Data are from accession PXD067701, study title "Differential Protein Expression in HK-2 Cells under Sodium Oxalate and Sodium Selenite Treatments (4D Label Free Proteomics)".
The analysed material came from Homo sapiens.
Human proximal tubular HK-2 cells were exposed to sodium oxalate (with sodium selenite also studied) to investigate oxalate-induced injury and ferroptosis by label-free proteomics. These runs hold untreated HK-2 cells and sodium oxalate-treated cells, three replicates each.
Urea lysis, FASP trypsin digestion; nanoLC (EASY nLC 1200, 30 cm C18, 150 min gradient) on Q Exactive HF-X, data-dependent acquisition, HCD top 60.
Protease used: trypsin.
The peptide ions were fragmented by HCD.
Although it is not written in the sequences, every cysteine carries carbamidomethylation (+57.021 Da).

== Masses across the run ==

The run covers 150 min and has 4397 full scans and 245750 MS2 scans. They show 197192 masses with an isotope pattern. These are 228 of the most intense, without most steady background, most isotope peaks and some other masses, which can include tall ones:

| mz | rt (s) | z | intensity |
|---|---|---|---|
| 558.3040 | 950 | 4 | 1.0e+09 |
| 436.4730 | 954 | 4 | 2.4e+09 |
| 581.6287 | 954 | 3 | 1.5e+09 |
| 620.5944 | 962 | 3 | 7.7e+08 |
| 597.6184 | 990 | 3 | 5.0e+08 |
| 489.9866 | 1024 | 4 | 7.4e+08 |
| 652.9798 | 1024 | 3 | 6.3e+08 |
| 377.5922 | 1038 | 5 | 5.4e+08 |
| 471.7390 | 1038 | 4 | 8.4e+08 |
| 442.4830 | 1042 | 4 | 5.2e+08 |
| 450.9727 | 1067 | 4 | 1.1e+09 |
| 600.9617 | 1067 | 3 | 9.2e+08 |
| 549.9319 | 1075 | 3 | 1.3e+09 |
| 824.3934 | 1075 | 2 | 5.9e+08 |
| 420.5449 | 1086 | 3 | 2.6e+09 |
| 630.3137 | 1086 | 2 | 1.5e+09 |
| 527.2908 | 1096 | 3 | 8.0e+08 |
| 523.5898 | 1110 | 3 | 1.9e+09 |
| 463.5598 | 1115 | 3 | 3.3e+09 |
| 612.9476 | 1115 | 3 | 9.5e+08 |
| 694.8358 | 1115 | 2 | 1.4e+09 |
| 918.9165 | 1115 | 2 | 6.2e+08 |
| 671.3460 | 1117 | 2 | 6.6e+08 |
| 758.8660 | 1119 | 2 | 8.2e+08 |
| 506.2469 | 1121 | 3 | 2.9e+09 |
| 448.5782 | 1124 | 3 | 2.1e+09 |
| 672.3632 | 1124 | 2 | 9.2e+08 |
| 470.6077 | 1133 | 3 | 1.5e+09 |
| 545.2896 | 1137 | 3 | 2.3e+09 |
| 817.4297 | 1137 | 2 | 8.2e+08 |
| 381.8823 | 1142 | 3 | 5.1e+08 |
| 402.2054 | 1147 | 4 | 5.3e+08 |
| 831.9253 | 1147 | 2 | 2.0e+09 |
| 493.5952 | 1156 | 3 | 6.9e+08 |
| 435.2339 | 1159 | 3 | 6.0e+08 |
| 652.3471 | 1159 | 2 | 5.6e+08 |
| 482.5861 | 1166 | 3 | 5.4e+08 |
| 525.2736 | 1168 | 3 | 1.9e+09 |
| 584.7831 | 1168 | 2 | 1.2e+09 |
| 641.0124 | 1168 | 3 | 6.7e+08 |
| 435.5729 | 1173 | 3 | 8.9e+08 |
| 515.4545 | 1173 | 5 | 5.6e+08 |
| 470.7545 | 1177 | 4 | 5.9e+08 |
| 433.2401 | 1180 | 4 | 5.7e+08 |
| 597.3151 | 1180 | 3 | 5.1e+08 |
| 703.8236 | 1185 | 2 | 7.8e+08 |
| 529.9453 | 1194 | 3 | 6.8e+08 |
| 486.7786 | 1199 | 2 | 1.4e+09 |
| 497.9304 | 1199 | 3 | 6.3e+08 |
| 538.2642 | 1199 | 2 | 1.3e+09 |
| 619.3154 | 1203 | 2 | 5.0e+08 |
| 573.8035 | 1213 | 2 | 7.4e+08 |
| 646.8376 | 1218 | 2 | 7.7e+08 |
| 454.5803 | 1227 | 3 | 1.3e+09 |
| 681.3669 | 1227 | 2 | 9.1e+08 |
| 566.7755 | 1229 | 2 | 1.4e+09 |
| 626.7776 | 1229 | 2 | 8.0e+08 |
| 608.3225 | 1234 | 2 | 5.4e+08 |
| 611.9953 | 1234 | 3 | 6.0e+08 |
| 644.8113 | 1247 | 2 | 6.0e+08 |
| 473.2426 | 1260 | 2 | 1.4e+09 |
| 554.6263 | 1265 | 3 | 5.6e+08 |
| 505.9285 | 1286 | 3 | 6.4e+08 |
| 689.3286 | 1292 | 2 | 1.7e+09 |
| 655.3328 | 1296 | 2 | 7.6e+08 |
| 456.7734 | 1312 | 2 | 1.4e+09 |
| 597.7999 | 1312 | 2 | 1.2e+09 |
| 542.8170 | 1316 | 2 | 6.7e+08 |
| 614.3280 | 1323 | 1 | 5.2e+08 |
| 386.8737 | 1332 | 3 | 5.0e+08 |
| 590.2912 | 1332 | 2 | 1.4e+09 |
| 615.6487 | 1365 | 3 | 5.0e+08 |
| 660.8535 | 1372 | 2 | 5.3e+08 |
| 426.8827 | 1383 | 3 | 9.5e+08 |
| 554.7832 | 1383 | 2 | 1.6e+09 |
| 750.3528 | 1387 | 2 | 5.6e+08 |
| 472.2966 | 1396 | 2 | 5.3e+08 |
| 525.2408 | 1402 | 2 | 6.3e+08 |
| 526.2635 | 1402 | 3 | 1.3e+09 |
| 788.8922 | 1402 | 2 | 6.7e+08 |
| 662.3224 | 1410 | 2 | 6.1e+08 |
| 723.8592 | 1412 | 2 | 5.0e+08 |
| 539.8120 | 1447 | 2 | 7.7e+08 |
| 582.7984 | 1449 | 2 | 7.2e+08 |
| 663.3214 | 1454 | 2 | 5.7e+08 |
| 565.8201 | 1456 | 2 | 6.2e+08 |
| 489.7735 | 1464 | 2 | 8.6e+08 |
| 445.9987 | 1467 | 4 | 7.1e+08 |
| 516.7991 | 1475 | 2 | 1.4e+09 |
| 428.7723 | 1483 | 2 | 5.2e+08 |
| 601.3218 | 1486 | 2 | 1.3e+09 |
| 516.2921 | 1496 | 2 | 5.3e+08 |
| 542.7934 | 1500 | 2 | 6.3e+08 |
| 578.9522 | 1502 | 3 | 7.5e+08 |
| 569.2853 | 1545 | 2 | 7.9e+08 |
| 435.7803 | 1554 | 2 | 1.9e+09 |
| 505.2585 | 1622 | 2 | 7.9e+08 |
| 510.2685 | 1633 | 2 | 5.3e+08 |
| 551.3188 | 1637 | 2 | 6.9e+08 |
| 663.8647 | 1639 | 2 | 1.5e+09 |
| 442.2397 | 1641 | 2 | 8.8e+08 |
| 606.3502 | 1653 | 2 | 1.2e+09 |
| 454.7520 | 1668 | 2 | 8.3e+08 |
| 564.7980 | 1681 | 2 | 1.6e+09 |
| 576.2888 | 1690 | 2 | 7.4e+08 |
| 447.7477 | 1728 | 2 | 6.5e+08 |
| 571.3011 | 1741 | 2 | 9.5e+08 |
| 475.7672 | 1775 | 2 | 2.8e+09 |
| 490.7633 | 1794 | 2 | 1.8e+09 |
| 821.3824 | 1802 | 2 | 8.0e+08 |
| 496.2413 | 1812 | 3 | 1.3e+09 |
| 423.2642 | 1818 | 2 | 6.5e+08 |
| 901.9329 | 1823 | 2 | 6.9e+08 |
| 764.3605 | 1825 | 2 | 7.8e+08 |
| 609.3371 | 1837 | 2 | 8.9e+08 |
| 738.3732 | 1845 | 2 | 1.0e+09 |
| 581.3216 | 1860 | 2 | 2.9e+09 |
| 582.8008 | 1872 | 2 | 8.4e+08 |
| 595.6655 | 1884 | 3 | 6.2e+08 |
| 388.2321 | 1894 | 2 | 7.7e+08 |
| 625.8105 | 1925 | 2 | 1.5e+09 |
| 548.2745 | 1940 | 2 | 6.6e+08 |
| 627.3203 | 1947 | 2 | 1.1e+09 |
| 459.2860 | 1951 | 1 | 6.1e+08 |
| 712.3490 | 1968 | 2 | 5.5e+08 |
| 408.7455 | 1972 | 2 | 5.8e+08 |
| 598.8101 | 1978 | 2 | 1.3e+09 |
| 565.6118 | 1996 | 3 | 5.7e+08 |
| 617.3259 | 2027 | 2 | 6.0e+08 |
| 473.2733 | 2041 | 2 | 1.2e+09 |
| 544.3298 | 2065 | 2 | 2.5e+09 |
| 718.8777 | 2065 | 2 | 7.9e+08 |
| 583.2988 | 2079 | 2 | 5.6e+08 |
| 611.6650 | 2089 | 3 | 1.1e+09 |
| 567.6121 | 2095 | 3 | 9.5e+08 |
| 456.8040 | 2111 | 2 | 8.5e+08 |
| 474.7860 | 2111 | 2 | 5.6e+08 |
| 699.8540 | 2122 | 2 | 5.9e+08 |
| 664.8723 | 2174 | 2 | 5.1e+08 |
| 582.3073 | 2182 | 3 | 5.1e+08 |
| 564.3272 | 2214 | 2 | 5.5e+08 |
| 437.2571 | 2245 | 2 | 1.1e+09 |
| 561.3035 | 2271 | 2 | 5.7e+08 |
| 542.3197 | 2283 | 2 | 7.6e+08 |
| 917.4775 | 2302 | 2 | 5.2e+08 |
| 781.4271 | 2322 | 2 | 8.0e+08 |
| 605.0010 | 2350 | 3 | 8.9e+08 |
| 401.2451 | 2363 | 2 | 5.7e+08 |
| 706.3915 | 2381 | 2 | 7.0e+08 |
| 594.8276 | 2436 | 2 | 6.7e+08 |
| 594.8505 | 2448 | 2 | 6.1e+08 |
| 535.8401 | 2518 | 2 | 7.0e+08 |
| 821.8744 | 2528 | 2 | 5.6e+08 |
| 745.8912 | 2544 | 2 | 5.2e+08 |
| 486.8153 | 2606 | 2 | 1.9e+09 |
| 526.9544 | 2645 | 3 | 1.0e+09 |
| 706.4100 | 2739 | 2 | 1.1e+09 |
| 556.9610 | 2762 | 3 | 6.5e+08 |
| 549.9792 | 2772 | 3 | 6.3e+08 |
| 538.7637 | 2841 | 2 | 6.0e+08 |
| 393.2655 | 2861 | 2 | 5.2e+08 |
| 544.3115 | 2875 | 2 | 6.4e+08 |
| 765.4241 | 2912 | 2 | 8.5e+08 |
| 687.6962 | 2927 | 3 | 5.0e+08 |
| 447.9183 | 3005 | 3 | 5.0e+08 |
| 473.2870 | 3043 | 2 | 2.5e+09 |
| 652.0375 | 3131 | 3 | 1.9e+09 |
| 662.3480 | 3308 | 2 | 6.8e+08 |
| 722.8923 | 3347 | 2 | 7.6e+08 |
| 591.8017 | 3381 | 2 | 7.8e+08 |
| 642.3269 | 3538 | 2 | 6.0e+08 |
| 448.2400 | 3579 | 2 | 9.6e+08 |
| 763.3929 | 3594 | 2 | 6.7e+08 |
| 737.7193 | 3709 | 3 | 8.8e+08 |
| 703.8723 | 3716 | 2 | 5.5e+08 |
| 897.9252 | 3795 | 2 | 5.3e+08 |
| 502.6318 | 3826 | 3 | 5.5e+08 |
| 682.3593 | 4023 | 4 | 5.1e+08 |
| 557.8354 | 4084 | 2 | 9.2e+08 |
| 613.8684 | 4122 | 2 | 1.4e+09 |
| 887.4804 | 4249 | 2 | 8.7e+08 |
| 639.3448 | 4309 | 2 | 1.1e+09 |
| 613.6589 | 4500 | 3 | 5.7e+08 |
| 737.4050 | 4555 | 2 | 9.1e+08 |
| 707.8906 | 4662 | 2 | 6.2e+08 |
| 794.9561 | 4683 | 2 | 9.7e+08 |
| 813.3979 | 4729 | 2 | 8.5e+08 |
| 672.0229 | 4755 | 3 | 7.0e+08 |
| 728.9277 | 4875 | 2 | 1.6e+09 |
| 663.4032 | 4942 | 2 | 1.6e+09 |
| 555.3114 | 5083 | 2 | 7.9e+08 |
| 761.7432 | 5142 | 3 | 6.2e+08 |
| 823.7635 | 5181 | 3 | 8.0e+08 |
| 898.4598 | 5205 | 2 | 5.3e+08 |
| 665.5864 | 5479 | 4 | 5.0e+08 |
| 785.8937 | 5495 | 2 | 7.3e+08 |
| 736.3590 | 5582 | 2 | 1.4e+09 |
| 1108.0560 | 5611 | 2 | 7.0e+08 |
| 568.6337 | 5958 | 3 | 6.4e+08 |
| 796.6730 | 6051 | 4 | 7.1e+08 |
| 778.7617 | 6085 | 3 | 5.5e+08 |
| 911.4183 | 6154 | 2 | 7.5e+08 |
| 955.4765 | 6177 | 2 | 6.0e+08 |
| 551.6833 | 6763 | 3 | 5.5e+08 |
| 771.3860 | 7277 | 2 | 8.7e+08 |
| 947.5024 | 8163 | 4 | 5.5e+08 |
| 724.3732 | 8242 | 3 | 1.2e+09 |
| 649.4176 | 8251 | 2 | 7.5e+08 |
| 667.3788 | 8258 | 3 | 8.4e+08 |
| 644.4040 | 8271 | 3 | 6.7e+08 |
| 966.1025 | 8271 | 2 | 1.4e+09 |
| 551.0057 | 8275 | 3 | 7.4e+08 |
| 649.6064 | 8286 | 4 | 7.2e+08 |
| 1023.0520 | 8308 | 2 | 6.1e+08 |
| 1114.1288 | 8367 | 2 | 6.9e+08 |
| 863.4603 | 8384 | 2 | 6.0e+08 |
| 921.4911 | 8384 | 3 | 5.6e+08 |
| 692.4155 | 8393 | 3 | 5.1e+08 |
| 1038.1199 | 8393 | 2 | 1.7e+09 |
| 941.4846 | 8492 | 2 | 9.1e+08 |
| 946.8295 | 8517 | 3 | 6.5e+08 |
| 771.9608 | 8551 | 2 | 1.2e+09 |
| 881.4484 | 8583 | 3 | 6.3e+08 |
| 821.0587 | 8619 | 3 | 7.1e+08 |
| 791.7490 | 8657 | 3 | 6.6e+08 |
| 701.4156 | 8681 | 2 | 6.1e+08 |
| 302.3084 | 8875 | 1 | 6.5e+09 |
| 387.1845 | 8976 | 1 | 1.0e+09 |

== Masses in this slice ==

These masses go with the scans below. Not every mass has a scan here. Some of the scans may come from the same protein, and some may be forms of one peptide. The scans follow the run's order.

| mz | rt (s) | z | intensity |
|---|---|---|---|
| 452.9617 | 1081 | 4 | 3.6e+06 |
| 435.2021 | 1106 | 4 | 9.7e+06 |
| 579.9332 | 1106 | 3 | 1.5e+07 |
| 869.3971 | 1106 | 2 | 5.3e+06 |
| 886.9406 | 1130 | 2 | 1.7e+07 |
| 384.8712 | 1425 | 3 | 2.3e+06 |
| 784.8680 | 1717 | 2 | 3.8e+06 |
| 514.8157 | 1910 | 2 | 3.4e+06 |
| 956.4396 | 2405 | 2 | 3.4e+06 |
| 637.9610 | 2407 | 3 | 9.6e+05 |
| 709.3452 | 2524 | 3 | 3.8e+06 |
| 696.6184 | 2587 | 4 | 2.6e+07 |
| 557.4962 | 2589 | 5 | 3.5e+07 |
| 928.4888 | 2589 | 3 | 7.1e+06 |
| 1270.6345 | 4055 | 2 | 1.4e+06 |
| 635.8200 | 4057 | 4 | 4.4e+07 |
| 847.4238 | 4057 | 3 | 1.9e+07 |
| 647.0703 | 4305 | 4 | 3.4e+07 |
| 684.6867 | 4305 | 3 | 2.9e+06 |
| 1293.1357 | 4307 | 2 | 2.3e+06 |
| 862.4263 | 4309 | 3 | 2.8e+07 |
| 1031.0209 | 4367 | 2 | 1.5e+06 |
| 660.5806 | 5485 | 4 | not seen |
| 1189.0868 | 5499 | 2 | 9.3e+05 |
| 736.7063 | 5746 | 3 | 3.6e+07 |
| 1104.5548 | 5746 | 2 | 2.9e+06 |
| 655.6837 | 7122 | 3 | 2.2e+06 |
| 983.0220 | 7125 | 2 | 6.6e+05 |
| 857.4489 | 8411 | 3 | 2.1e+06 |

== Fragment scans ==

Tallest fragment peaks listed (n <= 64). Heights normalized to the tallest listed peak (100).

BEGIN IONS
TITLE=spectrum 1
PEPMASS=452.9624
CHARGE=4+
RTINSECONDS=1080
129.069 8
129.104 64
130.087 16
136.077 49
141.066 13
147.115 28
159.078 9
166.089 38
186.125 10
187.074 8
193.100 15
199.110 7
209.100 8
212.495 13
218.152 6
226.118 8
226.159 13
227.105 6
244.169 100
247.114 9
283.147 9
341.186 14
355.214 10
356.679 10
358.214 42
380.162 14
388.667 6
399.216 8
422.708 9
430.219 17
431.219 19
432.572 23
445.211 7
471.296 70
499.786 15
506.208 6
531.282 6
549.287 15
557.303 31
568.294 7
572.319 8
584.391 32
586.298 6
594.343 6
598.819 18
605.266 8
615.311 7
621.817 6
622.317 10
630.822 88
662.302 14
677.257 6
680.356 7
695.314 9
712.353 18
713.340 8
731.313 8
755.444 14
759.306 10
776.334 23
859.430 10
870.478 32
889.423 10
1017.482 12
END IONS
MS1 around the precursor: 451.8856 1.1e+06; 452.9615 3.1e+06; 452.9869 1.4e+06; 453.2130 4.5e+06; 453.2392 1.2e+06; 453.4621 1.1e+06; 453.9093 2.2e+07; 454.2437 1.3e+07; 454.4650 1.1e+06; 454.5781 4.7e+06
Ions assigned: 147.115 y1 | 218.152 y2 | 355.214 y3 | 549.287 y5 | 712.353 y6 | 356.679 y6²⁺ | 859.430 y7 | 430.219 y7²⁺ | 187.074 b2 | 129.104 y1-H2O | 130.087 y1-NH3 | 159.078 a2 | 136.077 Y immonium
Plausible peptides:
  ADGYSENNVFYGHHAK	high, 90%
Source protein: WD repeat-containing protein 1 (WDR1, O75083)

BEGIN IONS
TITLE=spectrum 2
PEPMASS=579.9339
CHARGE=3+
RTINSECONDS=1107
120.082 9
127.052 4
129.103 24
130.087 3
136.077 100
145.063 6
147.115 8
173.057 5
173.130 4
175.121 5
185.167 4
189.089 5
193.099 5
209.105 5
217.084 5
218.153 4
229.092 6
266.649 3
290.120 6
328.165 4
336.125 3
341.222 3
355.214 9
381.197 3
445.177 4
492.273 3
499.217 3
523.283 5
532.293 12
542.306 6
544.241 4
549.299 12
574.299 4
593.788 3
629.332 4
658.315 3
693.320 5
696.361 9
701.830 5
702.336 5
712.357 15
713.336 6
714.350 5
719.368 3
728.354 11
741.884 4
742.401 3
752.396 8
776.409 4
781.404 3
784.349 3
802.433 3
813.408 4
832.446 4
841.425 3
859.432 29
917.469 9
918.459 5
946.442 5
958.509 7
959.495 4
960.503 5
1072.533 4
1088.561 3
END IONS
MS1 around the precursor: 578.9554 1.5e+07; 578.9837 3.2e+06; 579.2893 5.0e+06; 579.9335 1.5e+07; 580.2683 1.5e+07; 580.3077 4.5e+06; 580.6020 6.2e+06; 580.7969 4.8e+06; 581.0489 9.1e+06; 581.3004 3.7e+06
Against scan 1, this peptide measures about 71.04 Da lighter. Shared peaks include scan 1's y1, y2, y3, y5, y6 and y7.
Ions assigned: 147.115 y1 | 218.153 y2 | 355.214 y3 | 492.273 y4 | 549.299 y5 | 712.357 y6 | 859.432 y7 | 958.509 y8 | 1072.533 y9 | 593.788 y10²⁺ | 658.315 y11²⁺ | 701.830 y12²⁺ | 173.057 b2 | 336.125 b3 | 129.103 y1-H2O | 130.087 y1-NH3 | 693.320 y12-NH3²⁺ | 145.063 a2 | 189.089 internal SE-CO | 209.105 internal HA | 217.084 internal SE | 328.165 internal NNV | 120.082 F immonium | 136.077 Y immonium | 702.336 y12²⁺ iso1
Plausible peptides:
  DGYSENNVFYGHHAK	very high, 99%
Source protein: WD repeat-containing protein 1 (WDR1, O75083)

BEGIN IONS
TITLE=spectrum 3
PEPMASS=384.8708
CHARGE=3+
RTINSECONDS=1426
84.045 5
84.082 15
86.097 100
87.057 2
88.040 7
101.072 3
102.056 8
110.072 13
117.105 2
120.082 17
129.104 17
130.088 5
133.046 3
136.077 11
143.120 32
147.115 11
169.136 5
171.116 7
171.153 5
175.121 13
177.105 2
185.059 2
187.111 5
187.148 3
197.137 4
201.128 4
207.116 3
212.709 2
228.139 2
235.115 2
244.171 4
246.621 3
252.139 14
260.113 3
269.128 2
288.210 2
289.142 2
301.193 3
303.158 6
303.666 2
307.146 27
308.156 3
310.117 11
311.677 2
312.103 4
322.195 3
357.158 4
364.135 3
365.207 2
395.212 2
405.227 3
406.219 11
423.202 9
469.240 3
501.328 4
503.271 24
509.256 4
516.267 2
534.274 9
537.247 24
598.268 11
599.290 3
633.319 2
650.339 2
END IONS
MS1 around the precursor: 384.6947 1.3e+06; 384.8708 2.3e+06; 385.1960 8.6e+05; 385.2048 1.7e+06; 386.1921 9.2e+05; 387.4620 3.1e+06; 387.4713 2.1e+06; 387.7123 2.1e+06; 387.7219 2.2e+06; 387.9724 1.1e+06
Ions assigned: 147.115 y1 | 307.146 y2 | 406.219 y3 | 503.271 y4 | 252.139 y4²⁺ | 310.117 b3 | 423.202 b4 | 537.247 b5 | 269.128 b5²⁺ | 650.339 b6 | 129.104 y1-H2O | 130.088 y1-NH3 | 88.040 a1 | 395.212 a4 | 509.256 a5 | 228.139 internal LN | 84.082 K-NH3 immonium | 86.097 L/I immonium | 87.057 N immonium | 110.072 H immonium | 133.046 C(cam) immonium
Plausible peptides:
  DGHLNLPVCK	very high, 99%
Source protein: General transcription factor 3C polypeptide 1 (GTF3C1, Q12789)

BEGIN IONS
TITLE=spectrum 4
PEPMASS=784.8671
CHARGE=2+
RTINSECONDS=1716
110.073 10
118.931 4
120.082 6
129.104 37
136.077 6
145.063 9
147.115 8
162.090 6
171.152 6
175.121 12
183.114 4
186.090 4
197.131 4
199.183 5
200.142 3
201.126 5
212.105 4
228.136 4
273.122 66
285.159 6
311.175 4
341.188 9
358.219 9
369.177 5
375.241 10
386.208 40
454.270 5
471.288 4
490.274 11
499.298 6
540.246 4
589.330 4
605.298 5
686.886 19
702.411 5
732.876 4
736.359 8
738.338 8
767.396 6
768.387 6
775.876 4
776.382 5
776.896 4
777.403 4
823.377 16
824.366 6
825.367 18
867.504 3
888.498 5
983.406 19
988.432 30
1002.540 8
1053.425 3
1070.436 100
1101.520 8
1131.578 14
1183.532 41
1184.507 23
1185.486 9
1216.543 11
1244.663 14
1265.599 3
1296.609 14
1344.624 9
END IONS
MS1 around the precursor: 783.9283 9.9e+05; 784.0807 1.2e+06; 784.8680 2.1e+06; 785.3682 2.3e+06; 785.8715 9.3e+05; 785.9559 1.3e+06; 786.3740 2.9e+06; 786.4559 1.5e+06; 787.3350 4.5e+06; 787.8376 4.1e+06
Ions assigned: 175.121 y1 | 375.241 y3 | 490.274 y4 | 605.298 y5 | 823.377 y7 | 983.406 y8 | 1070.436 y9 | 1183.532 y10 | 1296.609 y11 | 145.063 b2 | 273.122 b3 | 386.208 b4 | 499.298 b5 | 369.177 b4-NH3 | 183.114 internal IS-H2O | 186.090 internal GQ | 201.126 internal IS
Plausible peptides:
  SGQLISCSMDDTVR	very high, 99%
Source protein: WD repeat-containing protein 1 (WDR1, O75083)

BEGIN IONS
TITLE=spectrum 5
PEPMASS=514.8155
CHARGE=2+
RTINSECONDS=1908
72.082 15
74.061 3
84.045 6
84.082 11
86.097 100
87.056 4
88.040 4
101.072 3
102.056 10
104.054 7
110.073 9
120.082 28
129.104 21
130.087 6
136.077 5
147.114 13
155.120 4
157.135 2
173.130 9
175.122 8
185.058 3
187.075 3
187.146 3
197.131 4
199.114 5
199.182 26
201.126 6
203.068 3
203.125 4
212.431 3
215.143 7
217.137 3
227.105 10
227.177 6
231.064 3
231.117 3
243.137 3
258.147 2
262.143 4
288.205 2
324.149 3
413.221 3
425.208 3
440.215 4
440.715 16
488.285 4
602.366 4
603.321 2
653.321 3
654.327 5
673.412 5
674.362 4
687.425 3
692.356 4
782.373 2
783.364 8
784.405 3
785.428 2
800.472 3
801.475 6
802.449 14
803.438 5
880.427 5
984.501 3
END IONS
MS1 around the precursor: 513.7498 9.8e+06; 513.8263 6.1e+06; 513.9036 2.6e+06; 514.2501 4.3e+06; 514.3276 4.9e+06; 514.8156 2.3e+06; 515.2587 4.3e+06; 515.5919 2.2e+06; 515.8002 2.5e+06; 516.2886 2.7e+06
Ions assigned: 175.122 y1 | 288.205 y2 | 602.366 y5 | 673.412 y6 | 802.449 y7 | 227.177 b2 | 785.428 y7-NH3 | 199.182 a2 | 72.082 V immonium | 74.061 T immonium | 84.045 E-H2O immonium | 86.097 L/I immonium | 87.056 N immonium | 102.056 E immonium
Plausible peptides:
  IIEAVTNLR	moderate, 70%
  none of these	very low, 30%
Source protein: General transcription factor 3C polypeptide 1 (GTF3C1, Q12789), if the peptide is right

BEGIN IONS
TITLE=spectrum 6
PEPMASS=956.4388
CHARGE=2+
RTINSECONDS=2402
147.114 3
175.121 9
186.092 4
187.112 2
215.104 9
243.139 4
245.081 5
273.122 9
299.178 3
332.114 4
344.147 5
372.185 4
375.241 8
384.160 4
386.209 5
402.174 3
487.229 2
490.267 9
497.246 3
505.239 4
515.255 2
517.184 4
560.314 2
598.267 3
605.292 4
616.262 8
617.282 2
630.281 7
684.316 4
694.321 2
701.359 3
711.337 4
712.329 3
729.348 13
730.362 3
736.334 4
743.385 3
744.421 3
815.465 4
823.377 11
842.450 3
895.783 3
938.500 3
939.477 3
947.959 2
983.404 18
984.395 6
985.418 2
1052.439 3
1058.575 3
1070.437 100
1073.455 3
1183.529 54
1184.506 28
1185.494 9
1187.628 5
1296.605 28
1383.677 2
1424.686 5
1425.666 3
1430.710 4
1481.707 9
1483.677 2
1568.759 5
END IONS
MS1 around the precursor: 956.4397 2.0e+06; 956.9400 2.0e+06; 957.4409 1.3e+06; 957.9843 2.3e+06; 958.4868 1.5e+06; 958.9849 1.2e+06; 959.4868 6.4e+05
Compared with scan 4, the neutral mass is about 343.14 Da heavier. Shared peaks include scan 4's y3, y4, y5, y7, y8, y9, y10 and y11. Shifted by that mass: that scan's b3 to 616.262 (b6 here), b4 to 729.348 (b7 here), b5 to 842.450 (b8 here).
Ions assigned: 175.121 y1 | 375.241 y3 | 490.267 y4 | 605.292 y5 | 736.334 y6 | 823.377 y7 | 983.404 y8 | 1070.437 y9 | 1183.529 y10 | 1296.605 y11 | 1424.686 y12 | 1481.707 y13 | 215.104 b2 | 344.147 b3 | 616.262 b6 | 729.348 b7 | 842.450 b8 | 1052.439 y9-H2O | 711.337 b7-H2O | 712.329 b7-NH3 | 187.112 a2 | 245.081 internal DE | 273.122 internal SGQ | 332.114 internal DES | 386.209 internal SGQL
Plausible peptides:
  VDESGQLISCSMDDTVR	very high, 99%
Source protein: WD repeat-containing protein 1 (WDR1, O75083)

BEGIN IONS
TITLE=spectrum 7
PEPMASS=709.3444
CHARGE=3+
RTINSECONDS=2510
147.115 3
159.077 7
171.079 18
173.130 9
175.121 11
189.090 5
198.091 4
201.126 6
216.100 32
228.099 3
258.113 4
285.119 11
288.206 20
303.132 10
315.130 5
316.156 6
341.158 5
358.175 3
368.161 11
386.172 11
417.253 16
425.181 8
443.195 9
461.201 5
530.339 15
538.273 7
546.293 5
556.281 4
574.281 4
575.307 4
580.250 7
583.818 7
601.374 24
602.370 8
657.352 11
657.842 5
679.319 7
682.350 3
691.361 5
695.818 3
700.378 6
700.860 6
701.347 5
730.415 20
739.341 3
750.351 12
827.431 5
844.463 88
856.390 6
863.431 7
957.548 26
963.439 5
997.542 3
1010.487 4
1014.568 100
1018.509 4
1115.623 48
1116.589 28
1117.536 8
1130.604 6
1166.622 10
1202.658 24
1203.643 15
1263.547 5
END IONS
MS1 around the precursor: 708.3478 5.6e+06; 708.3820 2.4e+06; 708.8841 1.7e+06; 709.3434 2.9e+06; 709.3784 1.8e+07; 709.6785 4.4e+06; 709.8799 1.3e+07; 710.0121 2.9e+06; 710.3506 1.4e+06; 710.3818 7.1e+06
Ions assigned: 147.115 y1 | 580.250 y5 | 679.319 y6 | 750.351 y7 | 863.431 y8 | 1010.487 y9 | 695.818 y13²⁺ | 739.341 y14²⁺ | 856.390 y16²⁺ | 963.439 y18²⁺ | 201.126 b2 | 316.156 b3 | 1263.547 b12 | 173.130 a2
Plausible peptides:
  VTDVAYSHDGAFLAVCDASK	high, 90%
Source protein: WD repeat-containing protein 1 (WDR1, O75083)

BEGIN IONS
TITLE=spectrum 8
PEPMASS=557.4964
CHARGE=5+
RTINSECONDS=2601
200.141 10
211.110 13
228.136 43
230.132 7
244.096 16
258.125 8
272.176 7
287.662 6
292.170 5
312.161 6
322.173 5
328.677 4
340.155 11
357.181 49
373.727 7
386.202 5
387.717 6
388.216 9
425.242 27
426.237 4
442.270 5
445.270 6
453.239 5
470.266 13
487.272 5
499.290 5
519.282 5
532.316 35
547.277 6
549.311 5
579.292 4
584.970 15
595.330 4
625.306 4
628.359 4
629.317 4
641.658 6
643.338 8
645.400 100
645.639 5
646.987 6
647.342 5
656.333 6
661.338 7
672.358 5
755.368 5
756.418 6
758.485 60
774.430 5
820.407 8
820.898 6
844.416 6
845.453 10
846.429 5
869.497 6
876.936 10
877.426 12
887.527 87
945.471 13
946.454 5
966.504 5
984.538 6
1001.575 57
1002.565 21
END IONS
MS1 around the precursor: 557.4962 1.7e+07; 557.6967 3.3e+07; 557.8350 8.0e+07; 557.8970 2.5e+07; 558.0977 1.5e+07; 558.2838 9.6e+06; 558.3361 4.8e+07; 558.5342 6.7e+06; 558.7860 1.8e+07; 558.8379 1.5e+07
Ions assigned: 519.282 y5 | 656.333 y6 | 328.677 y6²⁺ | 844.416 y8 | 945.471 y9 | 820.407 y15²⁺ | 547.277 y15³⁺ | 876.936 y16²⁺ | 584.970 y16³⁺ | 646.987 y17³⁺ | 388.216 b3 | 487.272 b4 | 287.662 b5²⁺ | 661.338 b6 | 774.430 b7 | 387.717 b7²⁺ | 845.453 b8 | 647.342 b17³⁺ | 643.338 b6-H2O | 322.173 b6-H2O²⁺ | 756.418 b7-H2O
Plausible peptides:
  LHHVSSLAWLDEHTLVTTSHDASVK	very high, 99%
Source protein: WD repeat-containing protein 1 (WDR1, O75083)
Likely also present: INEILSNALK, 2+, precursor 557.84. Ions: 228.136 b2 | 357.181 b3 | 470.266 b4 | 645.400 y6 | 758.485 y7 | 887.527 y8

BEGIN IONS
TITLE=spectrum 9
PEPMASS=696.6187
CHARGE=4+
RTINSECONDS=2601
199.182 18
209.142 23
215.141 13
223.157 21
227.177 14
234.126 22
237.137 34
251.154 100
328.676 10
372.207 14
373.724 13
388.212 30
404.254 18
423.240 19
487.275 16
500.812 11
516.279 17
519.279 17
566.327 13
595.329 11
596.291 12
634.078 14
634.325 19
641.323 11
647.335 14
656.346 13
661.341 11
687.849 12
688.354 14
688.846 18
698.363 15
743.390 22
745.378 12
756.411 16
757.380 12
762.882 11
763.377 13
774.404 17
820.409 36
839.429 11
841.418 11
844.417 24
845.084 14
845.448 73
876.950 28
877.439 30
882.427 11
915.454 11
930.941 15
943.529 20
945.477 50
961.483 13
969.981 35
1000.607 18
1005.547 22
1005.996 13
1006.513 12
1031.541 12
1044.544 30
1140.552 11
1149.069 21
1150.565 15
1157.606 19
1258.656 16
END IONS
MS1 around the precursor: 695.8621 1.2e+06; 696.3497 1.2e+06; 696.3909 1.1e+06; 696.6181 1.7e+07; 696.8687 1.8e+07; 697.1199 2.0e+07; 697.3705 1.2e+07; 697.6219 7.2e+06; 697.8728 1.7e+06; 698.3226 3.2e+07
The same neutral mass as scan 8, at another charge and at about the same time. Recurring here: that scan's b17³⁺, y5, y6, y6²⁺, y8, y9, y15²⁺ and y16²⁺.
Ions assigned: 404.254 y4 | 519.279 y5 | 656.346 y6 | 328.676 y6²⁺ | 844.417 y8 | 945.477 y9 | 1044.544 y10 | 1157.606 y11 | 1258.656 y12 | 698.363 y13²⁺ | 762.882 y14²⁺ | 820.409 y15²⁺ | 876.950 y16²⁺ | 969.981 y17²⁺ | 1149.069 y21²⁺ | 845.084 y23³⁺ | 251.154 b2 | 388.212 b3 | 487.275 b4 | 661.341 b6 | 845.448 b8 | 423.240 b8²⁺ | 1031.541 b9 | 516.279 b9²⁺ | 763.377 b13²⁺ | 647.335 b17³⁺ | 1140.552 y21-NH3²⁺ | 756.411 b7-H2O | 961.483 b17-H2O²⁺ | 223.157 a2 | 215.141 internal TL
Plausible peptides:
  LHHVSSLAWLDEHTLVTTSHDASVK	very high, 98%
Source protein: WD repeat-containing protein 1 (WDR1, O75083)

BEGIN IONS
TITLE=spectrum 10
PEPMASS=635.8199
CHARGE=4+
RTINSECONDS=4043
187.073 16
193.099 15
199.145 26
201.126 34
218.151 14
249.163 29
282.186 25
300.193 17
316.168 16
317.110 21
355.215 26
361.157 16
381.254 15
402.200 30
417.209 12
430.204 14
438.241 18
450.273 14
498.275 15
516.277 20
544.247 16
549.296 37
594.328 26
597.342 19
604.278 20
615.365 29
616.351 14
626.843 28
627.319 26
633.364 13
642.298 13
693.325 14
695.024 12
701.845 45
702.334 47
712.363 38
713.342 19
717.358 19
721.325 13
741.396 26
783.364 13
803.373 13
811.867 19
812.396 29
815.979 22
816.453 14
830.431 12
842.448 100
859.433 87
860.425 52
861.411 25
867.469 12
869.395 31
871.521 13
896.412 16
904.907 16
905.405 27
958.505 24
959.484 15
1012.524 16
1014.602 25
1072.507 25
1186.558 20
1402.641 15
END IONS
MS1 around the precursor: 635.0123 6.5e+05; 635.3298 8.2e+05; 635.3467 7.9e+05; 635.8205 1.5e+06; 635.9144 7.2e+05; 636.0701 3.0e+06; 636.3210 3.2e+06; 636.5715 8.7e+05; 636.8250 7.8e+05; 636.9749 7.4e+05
Relative to scan 1, this peptide measures about 731.43 Da heavier. Shared peaks include that scan's y2, y3, y5, y6 and y7.
Ions assigned: 218.151 y2 | 355.215 y3 | 549.296 y5 | 712.363 y6 | 859.433 y7 | 958.505 y8 | 1186.558 y10 | 1402.641 y12 | 701.845 y12²⁺ | 783.364 y13²⁺ | 811.867 y14²⁺ | 869.395 y15²⁺ | 904.907 y16²⁺ | 199.145 b2 | 300.193 b3 | 633.364 b6 | 201.126 y2-NH3 | 693.325 y12-NH3²⁺ | 803.373 y14-NH3²⁺ | 896.412 y16-NH3²⁺ | 282.186 b3-H2O | 381.254 b4-H2O | 615.365 b6-H2O | 905.405 y16²⁺ iso1
Plausible peptides:
  VVTVFSVADGYSENNVFYGHHAK	very high, 99%
Source protein: WD repeat-containing protein 1 (WDR1, O75083)

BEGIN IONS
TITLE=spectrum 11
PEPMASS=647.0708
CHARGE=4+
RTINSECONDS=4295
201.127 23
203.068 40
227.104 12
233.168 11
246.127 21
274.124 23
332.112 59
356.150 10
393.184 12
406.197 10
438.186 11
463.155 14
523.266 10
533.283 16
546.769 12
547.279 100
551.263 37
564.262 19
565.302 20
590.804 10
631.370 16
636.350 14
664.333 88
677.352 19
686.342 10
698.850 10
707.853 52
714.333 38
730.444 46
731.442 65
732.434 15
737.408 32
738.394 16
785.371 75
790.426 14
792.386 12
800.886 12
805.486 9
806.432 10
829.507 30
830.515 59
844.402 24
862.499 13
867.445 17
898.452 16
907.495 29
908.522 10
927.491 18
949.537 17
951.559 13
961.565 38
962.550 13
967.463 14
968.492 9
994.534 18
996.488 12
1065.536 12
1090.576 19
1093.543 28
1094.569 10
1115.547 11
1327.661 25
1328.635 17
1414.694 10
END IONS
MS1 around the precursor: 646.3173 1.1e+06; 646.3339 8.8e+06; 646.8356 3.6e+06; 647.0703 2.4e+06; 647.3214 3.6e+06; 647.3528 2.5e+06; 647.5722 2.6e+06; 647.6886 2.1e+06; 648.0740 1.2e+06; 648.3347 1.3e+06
Ions assigned: 406.197 y4 | 564.262 y6 | 677.352 y7 | 790.426 y8 | 927.491 y9 | 1115.547 y11 | 1327.661 y13 | 664.333 y13²⁺ | 1414.694 y14 | 707.853 y14²⁺ | 800.886 y15²⁺ | 844.402 y16²⁺ | 551.263 b6 | 714.333 b7 | 785.371 b8 | 393.184 b8²⁺ | 898.452 b9 | 274.124 y6-NH3²⁺ | 698.850 y14-H2O²⁺ | 792.386 y15-NH3²⁺ | 1065.536 y20-H2O²⁺ | 967.463 b10-H2O | 523.266 a6
Plausible peptides:
  AHDGGIYAISWSPDSTHLLSASGDK	very high, 99%
Source protein: WD repeat-containing protein 1 (WDR1, O75083)

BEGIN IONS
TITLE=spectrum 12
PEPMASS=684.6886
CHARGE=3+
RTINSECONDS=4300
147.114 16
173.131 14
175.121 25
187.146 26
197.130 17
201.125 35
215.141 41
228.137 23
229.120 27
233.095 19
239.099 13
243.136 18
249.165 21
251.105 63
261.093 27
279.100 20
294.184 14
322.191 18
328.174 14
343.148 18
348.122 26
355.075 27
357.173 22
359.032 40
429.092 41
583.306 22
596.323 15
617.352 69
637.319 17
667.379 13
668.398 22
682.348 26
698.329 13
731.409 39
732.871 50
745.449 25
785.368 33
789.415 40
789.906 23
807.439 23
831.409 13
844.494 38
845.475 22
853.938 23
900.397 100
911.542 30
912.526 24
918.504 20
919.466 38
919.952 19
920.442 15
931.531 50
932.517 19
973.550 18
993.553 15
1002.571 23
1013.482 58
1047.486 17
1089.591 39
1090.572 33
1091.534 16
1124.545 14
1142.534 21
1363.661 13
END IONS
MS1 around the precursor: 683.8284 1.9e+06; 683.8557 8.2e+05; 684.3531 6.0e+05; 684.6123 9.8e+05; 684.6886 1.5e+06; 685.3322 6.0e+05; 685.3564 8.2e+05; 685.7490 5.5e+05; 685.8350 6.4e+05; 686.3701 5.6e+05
Ions assigned: 175.121 y1 | 617.352 y5 | 745.449 y6 | 596.323 y10²⁺ | 682.348 y12²⁺ | 732.871 y13²⁺ | 789.415 y14²⁺ | 853.938 y15²⁺ | 919.466 y16²⁺ | 215.141 b2 | 197.130 b2-H2O | 328.174 b3-H2O | 187.146 a2
Plausible peptides:
  LTMELTGDSMEVKPIMTR	very high, 99%
Source protein: Sin3 histone deacetylase corepressor complex component SDS3 (SUDS3, Q9H7L9)

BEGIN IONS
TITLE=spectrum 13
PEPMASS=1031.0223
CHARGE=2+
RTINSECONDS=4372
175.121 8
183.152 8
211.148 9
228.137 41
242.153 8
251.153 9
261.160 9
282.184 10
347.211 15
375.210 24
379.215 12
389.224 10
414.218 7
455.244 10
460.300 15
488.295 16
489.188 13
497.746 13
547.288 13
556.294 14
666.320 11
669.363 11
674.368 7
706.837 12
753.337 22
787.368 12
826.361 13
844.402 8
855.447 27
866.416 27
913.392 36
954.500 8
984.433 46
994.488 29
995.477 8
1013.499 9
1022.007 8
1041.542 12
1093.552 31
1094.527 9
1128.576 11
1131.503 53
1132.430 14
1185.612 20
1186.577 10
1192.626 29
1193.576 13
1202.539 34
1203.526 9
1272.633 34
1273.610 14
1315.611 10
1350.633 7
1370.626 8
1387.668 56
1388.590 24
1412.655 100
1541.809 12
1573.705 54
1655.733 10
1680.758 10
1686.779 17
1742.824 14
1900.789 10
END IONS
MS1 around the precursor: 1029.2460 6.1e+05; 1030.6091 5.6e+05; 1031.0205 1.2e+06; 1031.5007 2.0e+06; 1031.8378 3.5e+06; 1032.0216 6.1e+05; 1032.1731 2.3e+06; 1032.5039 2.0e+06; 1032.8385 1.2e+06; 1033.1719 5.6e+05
Ions assigned: 261.160 y2 | 455.244 y4 | 556.294 y5 | 669.363 y6 | 855.447 y8 | 954.500 y9 | 1041.542 y10 | 1128.576 y11 | 1185.612 y12 | 1272.633 y13 | 1387.668 y14 | 1573.705 y15 | 787.368 y15²⁺ | 1686.779 y16 | 228.137 b3 | 375.210 b4 | 488.295 b5 | 674.368 b6 | 1370.626 y14-NH3 | 347.211 a4 | 460.300 a5 | 1022.007 prec-H2O²⁺
Plausible peptides:
  GAVFLWDSGSSVGEITGHNK	very high, 99%
Source protein: WD repeat-containing protein 1 (WDR1, O75083)

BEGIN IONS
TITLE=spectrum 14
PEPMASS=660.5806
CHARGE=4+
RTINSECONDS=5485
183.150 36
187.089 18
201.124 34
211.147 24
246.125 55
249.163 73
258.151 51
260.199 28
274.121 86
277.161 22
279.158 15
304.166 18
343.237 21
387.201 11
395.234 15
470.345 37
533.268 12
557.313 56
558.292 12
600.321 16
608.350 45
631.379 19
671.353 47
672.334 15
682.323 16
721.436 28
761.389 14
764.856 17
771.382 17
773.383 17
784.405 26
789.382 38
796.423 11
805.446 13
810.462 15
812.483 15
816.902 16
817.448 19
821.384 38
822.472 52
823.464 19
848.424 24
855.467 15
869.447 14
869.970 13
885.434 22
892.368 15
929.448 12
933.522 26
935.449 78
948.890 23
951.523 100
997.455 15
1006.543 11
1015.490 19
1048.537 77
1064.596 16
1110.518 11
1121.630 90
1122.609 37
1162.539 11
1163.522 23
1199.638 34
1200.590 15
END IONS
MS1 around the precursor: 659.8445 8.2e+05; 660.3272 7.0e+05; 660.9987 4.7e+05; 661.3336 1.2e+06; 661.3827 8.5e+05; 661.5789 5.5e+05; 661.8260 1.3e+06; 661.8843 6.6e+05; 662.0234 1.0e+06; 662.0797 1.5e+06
Ions assigned: no assignments
Plausible peptides: unassigned

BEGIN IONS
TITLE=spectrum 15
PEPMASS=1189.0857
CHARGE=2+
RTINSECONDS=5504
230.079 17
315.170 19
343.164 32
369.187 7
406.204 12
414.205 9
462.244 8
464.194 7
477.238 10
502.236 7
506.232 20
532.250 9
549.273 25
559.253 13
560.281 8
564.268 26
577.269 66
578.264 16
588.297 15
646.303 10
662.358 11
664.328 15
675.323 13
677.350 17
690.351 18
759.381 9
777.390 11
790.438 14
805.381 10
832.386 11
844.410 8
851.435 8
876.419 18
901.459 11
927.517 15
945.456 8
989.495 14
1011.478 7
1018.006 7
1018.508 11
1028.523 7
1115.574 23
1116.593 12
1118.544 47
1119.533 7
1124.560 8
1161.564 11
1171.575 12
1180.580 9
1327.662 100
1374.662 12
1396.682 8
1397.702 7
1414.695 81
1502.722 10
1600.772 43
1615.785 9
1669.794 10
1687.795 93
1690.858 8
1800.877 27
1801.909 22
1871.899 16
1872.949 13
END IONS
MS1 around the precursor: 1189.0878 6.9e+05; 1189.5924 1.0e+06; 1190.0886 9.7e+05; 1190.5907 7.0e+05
Relative to scan 11, the neutral mass is about 208.10 Da lighter. Shared peaks include that scan's y4, y6, y7, y8, y13, y13²⁺, y14 and y16²⁺. Shifted by that mass: that scan's b6 to 343.164 (b4 here), b7 to 506.232 (b5 here), b8 to 577.269 (b6 here), b9 to 690.351 (b7 here).
Ions assigned: 406.204 y4 | 477.238 y5 | 564.268 y6 | 677.350 y7 | 790.438 y8 | 1028.523 y10 | 1115.574 y11 | 1327.662 y13 | 664.328 y13²⁺ | 1414.695 y14 | 1600.772 y15 | 1687.795 y16 | 844.410 y16²⁺ | 1800.877 y17 | 1871.899 y18 | 1018.006 y19²⁺ | 230.079 b3 | 343.164 b4 | 506.232 b5 | 577.269 b6 | 690.351 b7 | 777.390 b8 | 1396.682 y14-H2O | 1669.794 y16-H2O | 559.253 b6-H2O | 759.381 b8-H2O | 945.456 b9-H2O | 315.170 a4 | 549.273 a6 | 662.358 a7 | 1180.580 prec-NH3²⁺ | 1018.508 y19²⁺ iso1
Plausible peptides:
  DGGIYAISWSPDSTHLLSASGDK	very high, 99%
Source protein: WD repeat-containing protein 1 (WDR1, O75083)

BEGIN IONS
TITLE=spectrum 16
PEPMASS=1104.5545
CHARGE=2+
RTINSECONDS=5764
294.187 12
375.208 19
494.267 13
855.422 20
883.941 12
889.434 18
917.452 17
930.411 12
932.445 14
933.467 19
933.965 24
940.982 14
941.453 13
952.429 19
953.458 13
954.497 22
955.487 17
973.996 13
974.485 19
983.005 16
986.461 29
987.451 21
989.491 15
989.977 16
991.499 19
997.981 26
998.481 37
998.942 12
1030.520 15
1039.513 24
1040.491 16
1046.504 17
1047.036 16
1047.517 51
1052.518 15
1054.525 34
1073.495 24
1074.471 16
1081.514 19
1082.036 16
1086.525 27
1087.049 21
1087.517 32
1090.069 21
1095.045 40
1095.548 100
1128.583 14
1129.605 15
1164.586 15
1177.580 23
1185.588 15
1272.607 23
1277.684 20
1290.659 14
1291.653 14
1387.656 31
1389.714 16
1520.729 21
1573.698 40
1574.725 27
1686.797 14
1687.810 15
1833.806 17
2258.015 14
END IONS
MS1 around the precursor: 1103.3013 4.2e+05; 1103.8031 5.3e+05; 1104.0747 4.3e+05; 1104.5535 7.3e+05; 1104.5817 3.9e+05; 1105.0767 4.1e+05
Against scan 13, this peptide measures about 147.06 Da heavier. The peaks in common include that scan's y9, y11, y12, y13, y14, y15 and y16. Shifted by that mass: scan 13's b3 to 375.208 (b4 here).
Ions assigned: 855.422 y8 | 954.497 y9 | 1128.583 y11 | 1185.588 y12 | 1272.607 y13 | 1387.656 y14 | 1573.698 y15 | 1686.797 y16 | 917.452 y17²⁺ | 375.208 b4 | 1095.548 prec-H2O²⁺ | 1687.810 y16 iso1
Plausible peptides:
  FGAVFLWDSGSSVGEITGHNK	high, 90%
Source protein: WD repeat-containing protein 1 (WDR1, O75083)

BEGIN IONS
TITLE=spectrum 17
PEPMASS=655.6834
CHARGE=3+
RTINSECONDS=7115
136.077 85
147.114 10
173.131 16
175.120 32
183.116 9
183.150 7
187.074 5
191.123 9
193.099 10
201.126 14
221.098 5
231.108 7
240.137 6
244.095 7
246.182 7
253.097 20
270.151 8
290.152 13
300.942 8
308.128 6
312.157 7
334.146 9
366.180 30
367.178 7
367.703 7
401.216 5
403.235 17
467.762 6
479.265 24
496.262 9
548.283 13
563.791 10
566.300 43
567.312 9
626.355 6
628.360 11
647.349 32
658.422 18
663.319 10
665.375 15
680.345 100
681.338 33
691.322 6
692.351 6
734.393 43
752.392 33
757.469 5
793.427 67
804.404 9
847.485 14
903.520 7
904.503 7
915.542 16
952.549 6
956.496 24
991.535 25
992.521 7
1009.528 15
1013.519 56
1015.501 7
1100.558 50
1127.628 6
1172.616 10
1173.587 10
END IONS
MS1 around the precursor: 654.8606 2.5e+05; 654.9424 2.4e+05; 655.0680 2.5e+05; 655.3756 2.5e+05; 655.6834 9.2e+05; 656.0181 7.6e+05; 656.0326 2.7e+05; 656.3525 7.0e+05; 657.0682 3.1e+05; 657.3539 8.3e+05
Ions assigned: 175.120 y1 | 290.152 y2 | 403.235 y3 | 680.345 y5 | 793.427 y6 | 956.496 y7 | 1013.519 y8 | 1100.558 y9 | 253.097 b2 | 366.180 b3 | 479.265 b4 | 240.137 b4²⁺ | 566.300 b5 | 665.375 b6 | 752.392 b7 | 1009.528 b10 | 1172.616 b11 | 663.319 y5-NH3 | 548.283 b5-H2O | 647.349 b6-H2O | 734.393 b7-H2O | 367.703 b7-H2O²⁺ | 847.485 b8-H2O | 467.762 b9-H2O²⁺ | 991.535 b10-H2O | 496.262 b10-H2O²⁺ | 173.131 internal LS-CO | 183.116 internal LS-H2O | 201.126 internal LS | 308.128 internal SGY | 136.077 Y immonium
Plausible peptides:
  DHLLSVSLSGYINYLDR	very high, 99%
Source protein: WD repeat-containing protein 1 (WDR1, O75083)

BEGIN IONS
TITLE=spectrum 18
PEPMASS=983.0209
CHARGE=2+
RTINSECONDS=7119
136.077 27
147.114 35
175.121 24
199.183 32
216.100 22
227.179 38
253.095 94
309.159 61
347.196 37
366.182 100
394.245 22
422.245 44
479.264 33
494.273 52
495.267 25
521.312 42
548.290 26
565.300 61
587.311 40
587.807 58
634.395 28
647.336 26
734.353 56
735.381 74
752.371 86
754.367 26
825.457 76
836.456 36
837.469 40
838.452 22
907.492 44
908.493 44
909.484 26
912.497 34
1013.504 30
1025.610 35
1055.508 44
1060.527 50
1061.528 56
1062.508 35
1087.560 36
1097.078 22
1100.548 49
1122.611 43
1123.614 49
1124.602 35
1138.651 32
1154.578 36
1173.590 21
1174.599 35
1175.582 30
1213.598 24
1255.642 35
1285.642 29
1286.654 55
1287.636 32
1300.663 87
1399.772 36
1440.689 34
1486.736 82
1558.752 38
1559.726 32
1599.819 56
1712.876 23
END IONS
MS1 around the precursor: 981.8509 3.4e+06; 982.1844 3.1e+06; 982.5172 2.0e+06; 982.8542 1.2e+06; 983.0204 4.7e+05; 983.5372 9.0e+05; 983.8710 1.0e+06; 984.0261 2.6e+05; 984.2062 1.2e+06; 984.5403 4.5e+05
The same neutral mass as scan 17, at another charge and at about the same time. Shared peaks include that scan's b2, b3, b4, y1, y8 and y9.
Ions assigned: 175.121 y1 | 1013.504 y8 | 1100.548 y9 | 1300.663 y11 | 1486.736 y13 | 1599.819 y14 | 253.095 b2 | 366.182 b3 | 479.264 b4 | 838.452 b15²⁺ | 735.381 y13-NH3²⁺ | 548.290 b5-H2O | 1154.578 b11-H2O | 136.077 Y immonium
Plausible peptides:
  DHLLSVSLSGYINYLDR	very high, 99%
Source protein: WD repeat-containing protein 1 (WDR1, O75083)

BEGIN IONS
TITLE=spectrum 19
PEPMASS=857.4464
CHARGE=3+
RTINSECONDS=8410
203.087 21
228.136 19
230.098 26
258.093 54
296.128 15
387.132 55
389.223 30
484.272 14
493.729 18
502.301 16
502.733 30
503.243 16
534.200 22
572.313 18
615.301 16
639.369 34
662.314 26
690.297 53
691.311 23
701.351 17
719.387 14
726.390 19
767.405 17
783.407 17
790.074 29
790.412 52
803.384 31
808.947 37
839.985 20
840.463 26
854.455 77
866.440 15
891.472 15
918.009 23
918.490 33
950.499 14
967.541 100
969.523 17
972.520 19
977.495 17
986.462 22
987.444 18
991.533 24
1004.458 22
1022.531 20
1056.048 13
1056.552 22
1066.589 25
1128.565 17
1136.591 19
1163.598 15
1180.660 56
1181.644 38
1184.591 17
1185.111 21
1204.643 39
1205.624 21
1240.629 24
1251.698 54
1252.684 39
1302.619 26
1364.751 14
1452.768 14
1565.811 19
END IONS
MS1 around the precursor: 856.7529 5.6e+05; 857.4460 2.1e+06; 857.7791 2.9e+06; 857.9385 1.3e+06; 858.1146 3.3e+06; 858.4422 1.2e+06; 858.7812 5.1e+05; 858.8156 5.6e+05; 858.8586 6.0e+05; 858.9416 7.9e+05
Ions assigned: 502.301 y4 | 639.369 y5 | 767.405 y6 | 854.455 y7 | 967.541 y8 | 484.272 y8²⁺ | 1066.589 y9 | 1180.660 y10 | 1251.698 y11 | 1364.751 y12 | 726.390 y13²⁺ | 1565.811 y14 | 918.009 y17²⁺ | 991.533 y18²⁺ | 1056.048 y19²⁺ | 1184.591 y21²⁺ | 790.074 y21³⁺ | 203.087 b2 | 950.499 y8-NH3 | 1163.598 y10-NH3 | 987.444 b9-H2O | 387.132 internal PCE | 534.200 internal PCEF | 790.412 y21³⁺ iso1 | 1056.552 y19²⁺ iso1
Plausible peptides:
  MAPCEFGVLNSLANVLSQHLNQK	very high, 99%
Source protein: HLA class II histocompatibility antigen, DM beta chain (HLA-DMB, P28068)

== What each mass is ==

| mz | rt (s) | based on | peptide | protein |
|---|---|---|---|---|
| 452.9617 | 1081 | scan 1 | ADGYSENNVFYGHHAK | WDR1 |
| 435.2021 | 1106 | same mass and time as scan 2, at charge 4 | DGYSENNVFYGHHAK | WDR1 |
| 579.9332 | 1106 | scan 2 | DGYSENNVFYGHHAK | WDR1 |
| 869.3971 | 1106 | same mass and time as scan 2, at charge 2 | DGYSENNVFYGHHAK | WDR1 |
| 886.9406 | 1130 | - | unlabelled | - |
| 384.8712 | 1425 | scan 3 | DGHLNLPVCK | GTF3C1 |
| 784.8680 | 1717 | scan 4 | SGQLISCSMDDTVR | WDR1 |
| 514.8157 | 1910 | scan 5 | IIEAVTNLR (uncertain) | GTF3C1, if the peptide is right |
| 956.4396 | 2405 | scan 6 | VDESGQLISCSMDDTVR | WDR1 |
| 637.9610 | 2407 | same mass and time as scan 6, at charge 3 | VDESGQLISCSMDDTVR | WDR1 |
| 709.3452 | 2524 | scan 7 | VTDVAYSHDGAFLAVCDASK | WDR1 |
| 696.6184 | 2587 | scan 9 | LHHVSSLAWLDEHTLVTTSHDASVK | WDR1 |
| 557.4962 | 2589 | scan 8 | LHHVSSLAWLDEHTLVTTSHDASVK | WDR1 |
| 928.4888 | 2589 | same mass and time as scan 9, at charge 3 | LHHVSSLAWLDEHTLVTTSHDASVK | WDR1 |
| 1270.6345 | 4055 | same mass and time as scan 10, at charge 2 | VVTVFSVADGYSENNVFYGHHAK | WDR1 |
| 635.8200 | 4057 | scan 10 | VVTVFSVADGYSENNVFYGHHAK | WDR1 |
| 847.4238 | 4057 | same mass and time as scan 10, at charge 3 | VVTVFSVADGYSENNVFYGHHAK | WDR1 |
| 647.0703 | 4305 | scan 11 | AHDGGIYAISWSPDSTHLLSASGDK | WDR1 |
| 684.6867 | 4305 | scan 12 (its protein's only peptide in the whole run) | LTMELTGDSMEVKPIMTR | SUDS3 (rests on one peptide) |
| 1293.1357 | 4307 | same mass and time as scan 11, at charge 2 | AHDGGIYAISWSPDSTHLLSASGDK | WDR1 |
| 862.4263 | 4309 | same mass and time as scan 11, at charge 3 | AHDGGIYAISWSPDSTHLLSASGDK | WDR1 |
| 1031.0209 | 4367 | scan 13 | GAVFLWDSGSSVGEITGHNK | WDR1 |
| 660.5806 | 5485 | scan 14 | unlabelled | - |
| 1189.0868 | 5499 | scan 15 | DGGIYAISWSPDSTHLLSASGDK | WDR1 |
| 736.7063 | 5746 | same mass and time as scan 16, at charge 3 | FGAVFLWDSGSSVGEITGHNK | WDR1 |
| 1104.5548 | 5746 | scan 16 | FGAVFLWDSGSSVGEITGHNK | WDR1 |
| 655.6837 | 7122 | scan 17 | DHLLSVSLSGYINYLDR | WDR1 |
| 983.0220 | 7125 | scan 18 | DHLLSVSLSGYINYLDR | WDR1 |
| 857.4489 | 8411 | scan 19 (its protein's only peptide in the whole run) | MAPCEFGVLNSLANVLSQHLNQK | HLA-DMB (rests on one peptide) |

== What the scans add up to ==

- Scans 1, 2, 4, 6, 7, 8, 9, 10, 11, 13, 15, 16, 17 and 18: 12 peptides of WD repeat-containing protein 1 (WDR1, O75083). These scans cover residues 127-147, 232-256, 290-306, 373-389, 492-534 and 576-600 of its 606 residues.